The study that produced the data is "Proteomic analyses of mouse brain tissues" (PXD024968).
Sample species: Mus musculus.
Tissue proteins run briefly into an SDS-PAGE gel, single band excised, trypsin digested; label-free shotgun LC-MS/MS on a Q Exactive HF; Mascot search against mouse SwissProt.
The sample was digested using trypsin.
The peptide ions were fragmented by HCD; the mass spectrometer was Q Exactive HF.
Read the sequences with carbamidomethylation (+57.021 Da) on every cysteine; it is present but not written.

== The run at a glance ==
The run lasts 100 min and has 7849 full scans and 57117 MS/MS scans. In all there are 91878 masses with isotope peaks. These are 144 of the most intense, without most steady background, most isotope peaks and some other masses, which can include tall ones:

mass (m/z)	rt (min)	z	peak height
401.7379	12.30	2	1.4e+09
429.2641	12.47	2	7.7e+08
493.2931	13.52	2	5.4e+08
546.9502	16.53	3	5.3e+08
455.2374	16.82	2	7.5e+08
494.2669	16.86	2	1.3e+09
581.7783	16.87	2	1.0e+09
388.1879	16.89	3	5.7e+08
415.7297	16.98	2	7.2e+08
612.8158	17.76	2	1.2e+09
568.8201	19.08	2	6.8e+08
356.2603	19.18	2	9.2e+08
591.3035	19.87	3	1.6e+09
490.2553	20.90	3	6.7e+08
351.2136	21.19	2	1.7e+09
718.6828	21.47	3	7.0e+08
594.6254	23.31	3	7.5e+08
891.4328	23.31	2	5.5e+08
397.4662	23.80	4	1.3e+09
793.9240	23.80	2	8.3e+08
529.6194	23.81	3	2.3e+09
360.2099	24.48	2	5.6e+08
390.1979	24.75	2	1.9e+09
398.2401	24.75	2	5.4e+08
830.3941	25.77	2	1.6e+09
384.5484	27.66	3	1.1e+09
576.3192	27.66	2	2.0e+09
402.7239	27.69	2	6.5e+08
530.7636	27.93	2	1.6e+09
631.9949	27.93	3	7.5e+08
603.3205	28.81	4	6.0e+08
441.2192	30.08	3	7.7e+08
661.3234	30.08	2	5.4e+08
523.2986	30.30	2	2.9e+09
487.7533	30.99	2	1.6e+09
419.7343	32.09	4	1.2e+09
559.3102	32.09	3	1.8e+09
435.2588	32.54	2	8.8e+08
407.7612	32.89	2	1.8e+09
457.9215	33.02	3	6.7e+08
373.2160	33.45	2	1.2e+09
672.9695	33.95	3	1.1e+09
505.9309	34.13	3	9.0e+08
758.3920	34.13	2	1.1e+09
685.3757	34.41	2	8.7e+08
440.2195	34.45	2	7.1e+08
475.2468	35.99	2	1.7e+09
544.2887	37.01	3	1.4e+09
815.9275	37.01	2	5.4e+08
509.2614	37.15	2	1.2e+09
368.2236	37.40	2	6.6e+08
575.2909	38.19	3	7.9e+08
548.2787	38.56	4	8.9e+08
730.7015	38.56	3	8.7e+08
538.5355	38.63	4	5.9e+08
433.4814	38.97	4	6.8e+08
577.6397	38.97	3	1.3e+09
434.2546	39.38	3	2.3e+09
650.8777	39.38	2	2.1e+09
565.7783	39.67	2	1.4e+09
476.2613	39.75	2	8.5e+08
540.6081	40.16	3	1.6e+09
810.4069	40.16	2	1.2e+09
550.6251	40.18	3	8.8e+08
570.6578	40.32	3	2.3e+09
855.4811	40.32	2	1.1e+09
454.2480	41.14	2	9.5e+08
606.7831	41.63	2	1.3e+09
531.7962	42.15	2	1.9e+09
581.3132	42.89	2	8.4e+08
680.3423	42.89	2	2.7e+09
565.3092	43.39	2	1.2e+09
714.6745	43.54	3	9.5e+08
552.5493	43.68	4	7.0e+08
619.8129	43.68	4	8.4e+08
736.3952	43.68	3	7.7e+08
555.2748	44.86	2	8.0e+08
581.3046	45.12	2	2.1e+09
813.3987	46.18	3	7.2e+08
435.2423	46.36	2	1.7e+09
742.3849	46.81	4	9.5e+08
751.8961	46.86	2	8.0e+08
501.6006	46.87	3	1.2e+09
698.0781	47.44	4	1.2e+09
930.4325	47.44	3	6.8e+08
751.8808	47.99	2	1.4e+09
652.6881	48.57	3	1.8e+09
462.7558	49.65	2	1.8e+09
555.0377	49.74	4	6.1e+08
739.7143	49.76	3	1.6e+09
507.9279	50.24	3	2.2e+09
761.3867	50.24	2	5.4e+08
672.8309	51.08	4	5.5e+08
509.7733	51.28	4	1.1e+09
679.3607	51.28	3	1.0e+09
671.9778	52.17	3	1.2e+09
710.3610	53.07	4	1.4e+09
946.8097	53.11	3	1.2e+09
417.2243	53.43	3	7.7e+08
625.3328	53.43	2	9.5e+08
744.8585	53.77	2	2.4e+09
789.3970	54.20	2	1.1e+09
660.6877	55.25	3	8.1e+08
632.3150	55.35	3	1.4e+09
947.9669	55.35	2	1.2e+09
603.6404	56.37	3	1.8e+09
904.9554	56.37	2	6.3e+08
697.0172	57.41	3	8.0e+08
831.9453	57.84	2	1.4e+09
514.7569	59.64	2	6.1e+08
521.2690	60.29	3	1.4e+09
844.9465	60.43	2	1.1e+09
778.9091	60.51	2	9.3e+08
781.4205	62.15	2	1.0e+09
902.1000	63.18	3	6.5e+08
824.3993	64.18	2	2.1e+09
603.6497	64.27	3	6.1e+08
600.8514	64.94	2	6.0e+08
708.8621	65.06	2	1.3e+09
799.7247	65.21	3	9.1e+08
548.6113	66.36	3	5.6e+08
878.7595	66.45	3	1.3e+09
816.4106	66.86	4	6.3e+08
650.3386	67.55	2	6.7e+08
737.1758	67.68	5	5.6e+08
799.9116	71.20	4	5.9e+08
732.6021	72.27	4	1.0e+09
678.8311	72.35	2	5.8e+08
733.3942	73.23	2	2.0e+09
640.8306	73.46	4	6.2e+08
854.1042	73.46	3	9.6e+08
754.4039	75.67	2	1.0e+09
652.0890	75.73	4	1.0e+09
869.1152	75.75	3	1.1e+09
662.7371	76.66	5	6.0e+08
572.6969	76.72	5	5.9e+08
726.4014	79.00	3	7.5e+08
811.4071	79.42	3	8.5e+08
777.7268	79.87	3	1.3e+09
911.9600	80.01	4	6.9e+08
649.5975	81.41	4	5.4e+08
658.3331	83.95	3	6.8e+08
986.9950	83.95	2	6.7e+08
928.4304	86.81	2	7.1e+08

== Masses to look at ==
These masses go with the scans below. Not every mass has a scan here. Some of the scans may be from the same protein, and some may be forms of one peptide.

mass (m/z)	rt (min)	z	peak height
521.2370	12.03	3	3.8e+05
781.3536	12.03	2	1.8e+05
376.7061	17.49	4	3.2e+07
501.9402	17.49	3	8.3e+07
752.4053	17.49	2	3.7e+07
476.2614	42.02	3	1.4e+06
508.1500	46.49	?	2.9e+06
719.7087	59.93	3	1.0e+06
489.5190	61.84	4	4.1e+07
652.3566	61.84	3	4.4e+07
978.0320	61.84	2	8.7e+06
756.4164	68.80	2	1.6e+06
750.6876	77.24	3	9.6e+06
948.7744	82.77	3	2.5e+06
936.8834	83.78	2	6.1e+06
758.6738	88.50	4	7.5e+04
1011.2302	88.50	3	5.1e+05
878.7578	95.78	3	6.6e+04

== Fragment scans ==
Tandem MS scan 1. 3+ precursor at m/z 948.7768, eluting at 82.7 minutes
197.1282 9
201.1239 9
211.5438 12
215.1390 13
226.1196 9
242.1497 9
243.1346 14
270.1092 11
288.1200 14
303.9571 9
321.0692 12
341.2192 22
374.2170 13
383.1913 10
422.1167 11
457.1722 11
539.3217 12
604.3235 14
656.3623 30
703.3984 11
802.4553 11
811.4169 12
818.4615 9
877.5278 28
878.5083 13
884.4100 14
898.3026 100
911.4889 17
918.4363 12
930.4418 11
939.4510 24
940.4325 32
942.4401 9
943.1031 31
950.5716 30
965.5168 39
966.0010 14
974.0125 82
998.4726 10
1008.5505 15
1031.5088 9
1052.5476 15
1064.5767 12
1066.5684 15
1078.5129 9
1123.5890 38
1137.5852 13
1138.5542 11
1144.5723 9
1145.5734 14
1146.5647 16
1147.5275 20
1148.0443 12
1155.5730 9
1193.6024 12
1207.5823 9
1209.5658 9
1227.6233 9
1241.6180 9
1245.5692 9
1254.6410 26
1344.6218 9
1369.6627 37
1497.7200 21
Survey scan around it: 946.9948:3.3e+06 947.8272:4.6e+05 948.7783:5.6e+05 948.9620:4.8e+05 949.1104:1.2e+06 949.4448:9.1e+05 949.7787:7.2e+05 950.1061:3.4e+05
Possible sequences: {"CCTLPEDQRLPCVEDYLSAILNR, carrying a sodium ion in place of a proton (+21.982 Da) at an undetermined site": "40%", "other": "60%"}
Protein: Albumin (Alb, P07724), if the peptide is right
Identified fragments: [(321.07, "b(2)"), (341.22, "internal ILN"), (422.12, "b(3)"), (656.36, "y(6)-NH3"), (898.30, "b(7)"), (943.10, "precursor-NH3+++"), (974.01, "y(16)++"), (1031.51, "y(17)++"), (1064.58, "y(9)"), (1146.56, "y(19)-H2O++"), (1155.57, "y(19)++"), (1193.60, "y(10)")]

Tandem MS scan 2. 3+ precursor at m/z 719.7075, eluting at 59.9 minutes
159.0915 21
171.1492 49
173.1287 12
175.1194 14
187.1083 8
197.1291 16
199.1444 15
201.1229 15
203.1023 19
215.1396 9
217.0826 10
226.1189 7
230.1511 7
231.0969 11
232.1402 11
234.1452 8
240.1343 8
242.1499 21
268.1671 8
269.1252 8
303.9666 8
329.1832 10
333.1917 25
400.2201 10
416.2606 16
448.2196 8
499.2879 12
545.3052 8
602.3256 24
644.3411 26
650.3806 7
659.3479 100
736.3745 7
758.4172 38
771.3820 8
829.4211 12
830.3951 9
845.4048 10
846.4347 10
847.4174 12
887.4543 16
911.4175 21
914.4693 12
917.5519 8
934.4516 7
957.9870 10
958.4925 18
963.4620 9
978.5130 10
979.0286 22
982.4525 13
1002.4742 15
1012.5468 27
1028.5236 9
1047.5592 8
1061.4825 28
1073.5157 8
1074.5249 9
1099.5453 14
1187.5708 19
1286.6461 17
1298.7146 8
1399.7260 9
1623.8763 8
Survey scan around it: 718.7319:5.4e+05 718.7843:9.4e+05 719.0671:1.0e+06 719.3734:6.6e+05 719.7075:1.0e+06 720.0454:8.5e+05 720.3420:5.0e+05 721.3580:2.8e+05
Possible sequences: no peptide assigned

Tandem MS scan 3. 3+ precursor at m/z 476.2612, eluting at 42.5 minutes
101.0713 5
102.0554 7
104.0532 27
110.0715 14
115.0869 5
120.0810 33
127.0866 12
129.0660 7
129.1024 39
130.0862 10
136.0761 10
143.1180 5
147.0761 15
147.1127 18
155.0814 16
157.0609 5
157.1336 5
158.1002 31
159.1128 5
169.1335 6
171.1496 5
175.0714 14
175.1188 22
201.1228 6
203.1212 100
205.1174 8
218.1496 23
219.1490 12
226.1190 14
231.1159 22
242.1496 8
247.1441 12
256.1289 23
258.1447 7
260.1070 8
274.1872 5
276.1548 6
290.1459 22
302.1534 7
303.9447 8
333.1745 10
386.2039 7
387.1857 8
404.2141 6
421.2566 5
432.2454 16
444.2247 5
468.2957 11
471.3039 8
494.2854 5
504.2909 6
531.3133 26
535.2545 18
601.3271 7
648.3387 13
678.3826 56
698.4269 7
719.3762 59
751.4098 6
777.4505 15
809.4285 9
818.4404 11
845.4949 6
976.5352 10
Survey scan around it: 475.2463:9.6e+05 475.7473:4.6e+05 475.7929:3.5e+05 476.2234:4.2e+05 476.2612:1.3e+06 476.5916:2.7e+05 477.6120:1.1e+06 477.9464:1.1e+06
Possible sequences: {"GPAPQMFNLARPK": "99%"}
Protein: Myopalladin (Mypn, Q5DTJ9)
Identified fragments: [(101.07, "immonium Q"), (104.05, "immonium M"), (120.08, "immonium F"), (127.09, "a(2)"), (129.10, "y(1)-H2O"), (130.09, "y(1)-NH3"), (147.11, "y(1)"), (155.08, "b(2)"), (226.12, "b(3)"), (471.30, "y(4)"), (601.33, "y(10)++"), (698.43, "y(6)"), (845.49, "y(7)"), (976.54, "y(8)")]
Probably co-isolated: MVALMQEK, charge 2, m/z 475.25; its peaks: b(2) 231.12, y(2) 276.15, b(3) 302.15, y(3) 404.21, y(4) 535.25, y(5) 648.34, y(6) 719.38, y(7) 818.44

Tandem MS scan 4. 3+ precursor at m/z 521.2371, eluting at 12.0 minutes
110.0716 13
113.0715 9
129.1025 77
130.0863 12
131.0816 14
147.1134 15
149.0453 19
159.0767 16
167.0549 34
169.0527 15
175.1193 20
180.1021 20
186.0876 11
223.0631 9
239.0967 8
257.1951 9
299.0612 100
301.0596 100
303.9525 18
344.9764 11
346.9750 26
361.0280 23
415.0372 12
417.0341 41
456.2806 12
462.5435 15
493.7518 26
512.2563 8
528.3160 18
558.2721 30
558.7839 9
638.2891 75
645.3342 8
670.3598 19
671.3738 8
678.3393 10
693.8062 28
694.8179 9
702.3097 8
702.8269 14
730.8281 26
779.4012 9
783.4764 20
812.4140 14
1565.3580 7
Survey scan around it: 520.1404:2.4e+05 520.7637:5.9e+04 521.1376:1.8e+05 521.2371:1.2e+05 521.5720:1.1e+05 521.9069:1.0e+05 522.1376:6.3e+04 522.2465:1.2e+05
Possible sequences: {"TGQCECRPNVQGR": "99%"}
Protein: Laminin subunit alpha-2 (Lama2, Q60675)
Identified fragments: [(131.08, "a(2)"), (159.08, "b(2)"), (175.12, "y(1)"), (493.75, "y(8)++"), (558.27, "y(9)++"), (638.29, "y(10)++"), (670.36, "y(6)"), (693.81, "y(11)-NH3++"), (730.83, "y(12)++")]

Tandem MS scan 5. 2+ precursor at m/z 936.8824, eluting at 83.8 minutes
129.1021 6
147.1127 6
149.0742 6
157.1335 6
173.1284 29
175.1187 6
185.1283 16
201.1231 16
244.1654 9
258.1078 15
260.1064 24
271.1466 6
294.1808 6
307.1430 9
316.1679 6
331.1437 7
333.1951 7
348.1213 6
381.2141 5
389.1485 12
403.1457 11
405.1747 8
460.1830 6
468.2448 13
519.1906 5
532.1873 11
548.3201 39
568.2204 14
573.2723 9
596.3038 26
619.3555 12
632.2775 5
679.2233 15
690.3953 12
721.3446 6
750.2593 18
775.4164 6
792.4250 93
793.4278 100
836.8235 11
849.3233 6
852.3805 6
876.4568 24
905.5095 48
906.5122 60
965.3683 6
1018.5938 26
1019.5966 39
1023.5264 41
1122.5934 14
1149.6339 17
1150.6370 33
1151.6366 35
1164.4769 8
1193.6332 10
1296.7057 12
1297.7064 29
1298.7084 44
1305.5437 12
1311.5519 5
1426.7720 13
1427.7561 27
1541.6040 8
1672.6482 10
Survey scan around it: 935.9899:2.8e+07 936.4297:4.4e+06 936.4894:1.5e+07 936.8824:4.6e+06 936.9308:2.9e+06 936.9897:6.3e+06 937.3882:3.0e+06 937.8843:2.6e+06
Possible sequences: {"TVMDDFAQFLDTCCK, carrying a sodium ion in place of a proton (+21.982 Da) at an undetermined site": "40%", "other": "60%"}
Protein: Albumin (Alb, P07724), if the peptide is right
Identified fragments: [(129.10, "y(1)-H2O"), (147.11, "y(1)"), (173.13, "a(2)"), (201.12, "b(2)"), (307.14, "y(2)"), (568.22, "y(4)"), (836.82, "y(13)++"), (1164.48, "y(9)"), (1305.54, "b(11)"), (1311.55, "y(10)"), (1541.60, "y(12)"), (1672.65, "y(13)")]

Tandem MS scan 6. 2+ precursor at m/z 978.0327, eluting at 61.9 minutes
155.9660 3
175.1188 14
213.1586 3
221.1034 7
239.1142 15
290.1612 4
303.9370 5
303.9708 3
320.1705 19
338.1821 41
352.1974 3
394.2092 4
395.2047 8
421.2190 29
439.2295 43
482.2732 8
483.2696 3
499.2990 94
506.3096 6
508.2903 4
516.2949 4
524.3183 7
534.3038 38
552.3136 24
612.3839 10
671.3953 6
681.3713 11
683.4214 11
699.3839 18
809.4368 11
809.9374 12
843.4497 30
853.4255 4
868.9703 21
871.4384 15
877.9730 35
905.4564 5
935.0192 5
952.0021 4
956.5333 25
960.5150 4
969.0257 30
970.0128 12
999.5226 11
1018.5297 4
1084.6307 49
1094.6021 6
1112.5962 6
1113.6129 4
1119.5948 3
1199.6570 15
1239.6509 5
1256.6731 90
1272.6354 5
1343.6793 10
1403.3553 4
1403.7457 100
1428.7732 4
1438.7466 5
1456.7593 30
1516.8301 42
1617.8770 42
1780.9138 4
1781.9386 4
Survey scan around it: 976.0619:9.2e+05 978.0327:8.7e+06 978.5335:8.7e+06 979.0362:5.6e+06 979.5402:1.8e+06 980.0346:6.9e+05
Possible sequences: {"SLHTLFGDKLCAIPNLR": "99%"}
Protein: Albumin (Alb, P07724)
Identified fragments: [(175.12, "y(1)"), (221.10, "internal HT-H2O"), (239.11, "internal HT"), (320.17, "b(3)-H2O"), (338.18, "b(3)"), (352.20, "internal LHT"), (421.22, "b(4)-H2O"), (439.23, "b(4)"), (482.27, "y(4)-NH3"), (499.30, "y(4)"), (524.32, "a(5)"), (534.30, "b(5)-H2O"), (552.31, "b(5)"), (612.38, "y(5)"), (681.37, "b(6)-H2O"), (683.42, "y(6)"), (699.38, "b(6)"), (809.44, "y(14)++"), (809.94, "y(14)++ 13C"), (843.45, "y(7)"), (853.43, "b(8)-H2O"), (868.97, "y(15)-H2O++"), (871.44, "b(8)"), (877.97, "y(15)++"), (956.53, "y(8)"), (969.03, "precursor-H2O++"), (999.52, "b(9)"), (1084.63, "y(9)"), (1094.60, "b(10)-H2O"), (1199.66, "y(10)"), (1239.65, "y(11)-NH3"), (1256.67, "y(11)"), (1272.64, "b(11)"), (1343.68, "b(12)"), (1403.75, "y(12)"), (1428.77, "a(13)"), (1438.75, "b(13)-H2O"), (1456.76, "b(13)"), (1516.83, "y(13)"), (1617.88, "y(14)")]

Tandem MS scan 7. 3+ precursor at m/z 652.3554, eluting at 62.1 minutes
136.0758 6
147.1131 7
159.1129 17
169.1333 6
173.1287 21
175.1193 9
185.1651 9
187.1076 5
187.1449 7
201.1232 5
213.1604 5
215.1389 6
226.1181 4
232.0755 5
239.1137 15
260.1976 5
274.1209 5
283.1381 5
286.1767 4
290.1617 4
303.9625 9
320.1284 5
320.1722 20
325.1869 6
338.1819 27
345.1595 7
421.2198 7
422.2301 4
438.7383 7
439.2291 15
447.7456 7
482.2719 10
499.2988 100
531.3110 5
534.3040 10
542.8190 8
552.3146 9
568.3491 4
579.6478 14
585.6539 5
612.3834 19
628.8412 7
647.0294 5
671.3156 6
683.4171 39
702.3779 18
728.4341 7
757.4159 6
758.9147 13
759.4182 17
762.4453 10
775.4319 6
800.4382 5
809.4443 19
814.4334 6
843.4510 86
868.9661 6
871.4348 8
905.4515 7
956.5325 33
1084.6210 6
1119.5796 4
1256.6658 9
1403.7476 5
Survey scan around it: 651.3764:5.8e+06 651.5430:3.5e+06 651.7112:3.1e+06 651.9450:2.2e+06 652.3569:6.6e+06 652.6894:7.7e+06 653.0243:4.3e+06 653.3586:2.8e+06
Same neutral mass as scan 6, at another charge and at about the same time. The peaks in common include scan 6's y(5), y(6), y(7), y(8), y(9), y(11), y(12) and y(14)++.
Possible sequences: {"SLHTLFGDKLCAIPNLR": "99%"}
Protein: Albumin (Alb, P07724)
Identified fragments: [(173.13, "a(2)"), (175.12, "y(1)"), (187.14, "internal TL-CO"), (201.12, "b(2)"), (215.14, "internal TL"), (232.08, "internal CA"), (239.11, "internal HT"), (274.12, "internal LC"), (320.17, "b(3)-H2O"), (325.19, "internal IPN"), (338.18, "b(3)"), (345.16, "internal LCA"), (421.22, "b(4)-H2O"), (422.23, "y(7)++"), (439.23, "b(4)"), (482.27, "y(4)-NH3"), (499.30, "y(4)"), (534.30, "b(5)-H2O"), (542.82, "y(9)++"), (552.31, "b(5)"), (585.65, "y(15)+++"), (612.38, "y(5)"), (628.84, "y(11)++"), (683.42, "y(6)"), (702.38, "y(12)++"), (758.91, "y(13)++"), (759.42, "y(13)++ 13C"), (800.44, "y(14)-H2O++"), (809.44, "y(14)++"), (843.45, "y(7)"), (868.97, "y(15)-H2O++"), (871.43, "b(8)"), (956.53, "y(8)"), (1084.62, "y(9)"), (1256.67, "y(11)"), (1403.75, "y(12)")]

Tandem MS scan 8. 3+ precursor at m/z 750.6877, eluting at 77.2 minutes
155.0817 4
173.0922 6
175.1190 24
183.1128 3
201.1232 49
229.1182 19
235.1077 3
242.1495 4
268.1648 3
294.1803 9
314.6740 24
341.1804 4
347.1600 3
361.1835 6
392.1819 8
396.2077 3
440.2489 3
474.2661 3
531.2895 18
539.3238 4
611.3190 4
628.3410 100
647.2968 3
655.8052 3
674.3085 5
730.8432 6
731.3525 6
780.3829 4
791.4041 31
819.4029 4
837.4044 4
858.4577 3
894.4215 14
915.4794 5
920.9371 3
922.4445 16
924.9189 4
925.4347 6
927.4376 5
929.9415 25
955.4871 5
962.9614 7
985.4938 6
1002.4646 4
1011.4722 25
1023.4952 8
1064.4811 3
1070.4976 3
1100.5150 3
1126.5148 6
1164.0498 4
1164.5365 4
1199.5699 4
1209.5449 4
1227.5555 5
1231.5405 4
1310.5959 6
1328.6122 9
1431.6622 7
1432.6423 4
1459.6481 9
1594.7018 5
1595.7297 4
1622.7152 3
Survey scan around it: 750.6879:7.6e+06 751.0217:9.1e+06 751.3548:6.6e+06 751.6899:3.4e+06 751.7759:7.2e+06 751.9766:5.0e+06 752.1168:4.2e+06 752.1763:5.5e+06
Possible sequences: unknown

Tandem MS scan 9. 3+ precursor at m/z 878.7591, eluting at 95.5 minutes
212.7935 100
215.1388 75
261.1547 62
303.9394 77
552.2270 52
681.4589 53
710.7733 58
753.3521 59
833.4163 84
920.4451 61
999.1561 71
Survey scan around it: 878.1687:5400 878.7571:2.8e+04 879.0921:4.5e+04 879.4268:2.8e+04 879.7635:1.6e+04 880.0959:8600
Possible sequences: no reliable match

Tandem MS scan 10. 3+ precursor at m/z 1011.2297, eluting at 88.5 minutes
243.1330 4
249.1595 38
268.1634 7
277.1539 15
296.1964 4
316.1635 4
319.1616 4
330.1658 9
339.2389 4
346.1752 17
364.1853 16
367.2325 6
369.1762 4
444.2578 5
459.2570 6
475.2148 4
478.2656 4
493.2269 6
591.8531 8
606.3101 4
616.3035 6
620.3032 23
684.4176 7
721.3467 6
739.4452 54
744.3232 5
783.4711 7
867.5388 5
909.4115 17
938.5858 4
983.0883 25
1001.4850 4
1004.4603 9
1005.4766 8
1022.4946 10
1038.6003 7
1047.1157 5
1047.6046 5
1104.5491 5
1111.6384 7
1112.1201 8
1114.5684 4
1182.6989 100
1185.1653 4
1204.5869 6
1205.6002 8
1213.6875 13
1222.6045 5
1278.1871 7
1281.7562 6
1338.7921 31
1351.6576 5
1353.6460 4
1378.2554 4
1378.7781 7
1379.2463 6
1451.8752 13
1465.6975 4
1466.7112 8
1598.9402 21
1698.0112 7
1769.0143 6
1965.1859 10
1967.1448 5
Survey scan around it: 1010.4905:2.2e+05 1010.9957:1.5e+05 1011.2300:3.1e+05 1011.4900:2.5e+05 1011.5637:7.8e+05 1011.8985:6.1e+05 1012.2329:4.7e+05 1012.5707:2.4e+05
Possible sequences: {"YISLEGFEQPVAVFLGVPFAKPPLGSLR": "99%"}
Protein: Carboxylesterase 1C (Ces1c, P23953)
Identified fragments: [(243.13, "internal LE"), (249.16, "a(2)"), (268.16, "internal PVA"), (277.15, "b(2)"), (316.16, "internal PFA"), (330.17, "internal SLE"), (346.18, "b(3)-H2O"), (364.19, "b(3)"), (367.23, "internal PVAV"), (444.26, "internal PFAK"), (459.26, "b(4)-H2O"), (591.85, "y(11)++"), (606.31, "b(5)"), (739.45, "y(7)"), (867.54, "y(8)"), (938.59, "y(9)"), (983.09, "y(19)++"), (1038.60, "y(20)-NH3++"), (1047.12, "y(20)++"), (1111.64, "y(21)++"), (1182.70, "y(11)"), (1185.17, "y(22)++"), (1213.69, "y(23)++"), (1278.19, "y(24)++"), (1281.76, "y(12)"), (1338.79, "y(13)"), (1378.26, "y(26)++"), (1451.88, "y(14)"), (1598.94, "y(15)"), (1698.01, "y(16)"), (1965.19, "y(19)")]

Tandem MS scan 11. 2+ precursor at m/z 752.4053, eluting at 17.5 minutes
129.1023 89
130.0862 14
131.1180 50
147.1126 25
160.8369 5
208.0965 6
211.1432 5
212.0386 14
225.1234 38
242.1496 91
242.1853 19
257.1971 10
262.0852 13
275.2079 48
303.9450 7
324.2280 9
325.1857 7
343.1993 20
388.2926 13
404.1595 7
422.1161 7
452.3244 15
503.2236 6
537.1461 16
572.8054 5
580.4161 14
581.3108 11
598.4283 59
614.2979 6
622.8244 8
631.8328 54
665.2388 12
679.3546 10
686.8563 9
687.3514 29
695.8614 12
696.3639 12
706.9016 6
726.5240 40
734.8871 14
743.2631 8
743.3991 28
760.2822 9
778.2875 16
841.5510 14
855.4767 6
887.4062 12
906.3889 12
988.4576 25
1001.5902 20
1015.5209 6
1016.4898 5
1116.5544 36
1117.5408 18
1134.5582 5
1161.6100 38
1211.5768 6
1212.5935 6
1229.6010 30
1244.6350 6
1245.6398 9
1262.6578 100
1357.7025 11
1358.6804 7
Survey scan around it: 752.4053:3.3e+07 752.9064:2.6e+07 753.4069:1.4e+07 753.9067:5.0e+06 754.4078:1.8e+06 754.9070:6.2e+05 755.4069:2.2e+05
Possible sequences: {"LQTCCDKPLLKK": "99%"}
Protein: Albumin (Alb, P07724)
Identified fragments: [(129.10, "y(1)-H2O"), (130.09, "y(1)-NH3"), (147.11, "y(1)"), (211.14, "internal PL"), (225.12, "b(2)-NH3"), (242.15, "b(2)"), (242.19, "internal LK"), (257.20, "y(2)-H2O"), (262.09, "internal TC"), (275.21, "y(2)"), (324.23, "internal PLL"), (325.19, "b(3)-H2O"), (343.20, "b(3)"), (388.29, "y(3)"), (404.16, "internal CDK"), (422.12, "internal TCC"), (452.32, "internal KPLL"), (503.22, "b(4)"), (537.15, "internal TCCD"), (581.31, "y(9)++"), (598.43, "y(5)"), (622.82, "y(10)-H2O++"), (631.83, "y(10)++"), (679.35, "b(11)++"), (686.86, "y(11)-H2O++"), (687.35, "y(11)-NH3++"), (695.86, "y(11)++"), (696.36, "y(11)++ 13C"), (726.52, "y(6)"), (743.40, "precursor-H2O++"), (760.28, "b(6)-H2O"), (778.29, "b(6)"), (841.55, "y(7)"), (906.39, "b(7)"), (1001.59, "y(8)"), (1161.61, "y(9)"), (1229.60, "b(10)"), (1244.64, "y(10)-H2O"), (1245.64, "y(10)-NH3"), (1262.66, "y(10)"), (1357.70, "b(11)")]

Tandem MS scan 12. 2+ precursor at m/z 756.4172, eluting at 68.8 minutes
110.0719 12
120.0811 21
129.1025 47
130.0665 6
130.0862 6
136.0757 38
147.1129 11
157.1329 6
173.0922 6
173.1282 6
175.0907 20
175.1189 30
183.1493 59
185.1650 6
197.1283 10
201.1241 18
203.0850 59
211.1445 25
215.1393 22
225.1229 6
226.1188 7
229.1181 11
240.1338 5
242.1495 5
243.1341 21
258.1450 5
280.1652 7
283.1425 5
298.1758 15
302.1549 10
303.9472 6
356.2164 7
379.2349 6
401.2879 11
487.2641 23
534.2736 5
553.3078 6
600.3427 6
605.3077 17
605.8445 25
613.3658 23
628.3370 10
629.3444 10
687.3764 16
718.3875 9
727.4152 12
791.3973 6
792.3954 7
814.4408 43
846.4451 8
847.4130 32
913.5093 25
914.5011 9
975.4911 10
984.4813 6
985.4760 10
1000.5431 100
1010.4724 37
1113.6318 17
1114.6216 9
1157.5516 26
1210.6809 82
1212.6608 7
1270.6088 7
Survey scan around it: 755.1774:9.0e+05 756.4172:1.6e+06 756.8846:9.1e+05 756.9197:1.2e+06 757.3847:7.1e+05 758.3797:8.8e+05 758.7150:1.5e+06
Possible sequences: {"MAVPISVSNPDLLR": "99%"}
Protein: Acetyl-CoA carboxylase 2 (Acacb, E9Q4Z2)
Identified fragments: [(173.13, "internal IS-CO"), (175.09, "a(2)"), (175.12, "y(1)"), (183.15, "internal PI-CO"), (197.13, "internal VP"), (201.12, "internal IS"), (203.09, "b(2)"), (211.14, "internal PI"), (229.12, "internal DL"), (280.17, "internal PIS-H2O"), (298.18, "internal PIS"), (302.15, "b(3)"), (401.29, "y(3)"), (605.84, "y(11)++"), (613.37, "y(5)"), (727.42, "y(6)"), (814.44, "y(7)"), (913.51, "y(8)"), (1000.54, "y(9)"), (1113.63, "y(10)"), (1210.68, "y(11)")]

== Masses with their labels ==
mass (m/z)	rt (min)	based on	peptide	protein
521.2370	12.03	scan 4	TGQCECRPNVQGR	Lama2
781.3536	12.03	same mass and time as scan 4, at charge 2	TGQCECRPNVQGR	Lama2
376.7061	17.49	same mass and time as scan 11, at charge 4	LQTCCDKPLLKK	Alb
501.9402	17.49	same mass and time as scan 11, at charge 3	LQTCCDKPLLKK	Alb
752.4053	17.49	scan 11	LQTCCDKPLLKK	Alb
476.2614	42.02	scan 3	GPAPQMFNLARPK	Mypn
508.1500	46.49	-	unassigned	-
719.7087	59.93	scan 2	unassigned	-
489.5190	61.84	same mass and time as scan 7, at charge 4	SLHTLFGDKLCAIPNLR	Alb
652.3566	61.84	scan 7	SLHTLFGDKLCAIPNLR	Alb
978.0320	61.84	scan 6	SLHTLFGDKLCAIPNLR	Alb
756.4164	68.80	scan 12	MAVPISVSNPDLLR	Acacb
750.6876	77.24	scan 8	unassigned	-
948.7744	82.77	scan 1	CCTLPEDQRLPCVEDYLSAILNR with a sodium ion in place of a proton (+21.982 Da) (unlocalised) (only a guess)	Alb, if the peptide is right
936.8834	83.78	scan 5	TVMDDFAQFLDTCCK, carrying a sodium ion in place of a proton (+21.982 Da) at an undetermined site (only a guess)	Alb, if the peptide is right
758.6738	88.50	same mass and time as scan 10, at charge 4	YISLEGFEQPVAVFLGVPFAKPPLGSLR	Ces1c
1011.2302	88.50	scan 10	YISLEGFEQPVAVFLGVPFAKPPLGSLR	Ces1c
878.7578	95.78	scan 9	unassigned	-

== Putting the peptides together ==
- Scans 6, 7 and 11: 2 peptides of Albumin (Alb, P07724). These scans cover residues 89-105 and 299-310 of its 608 residues. Scans 1 and 5 may belong here too.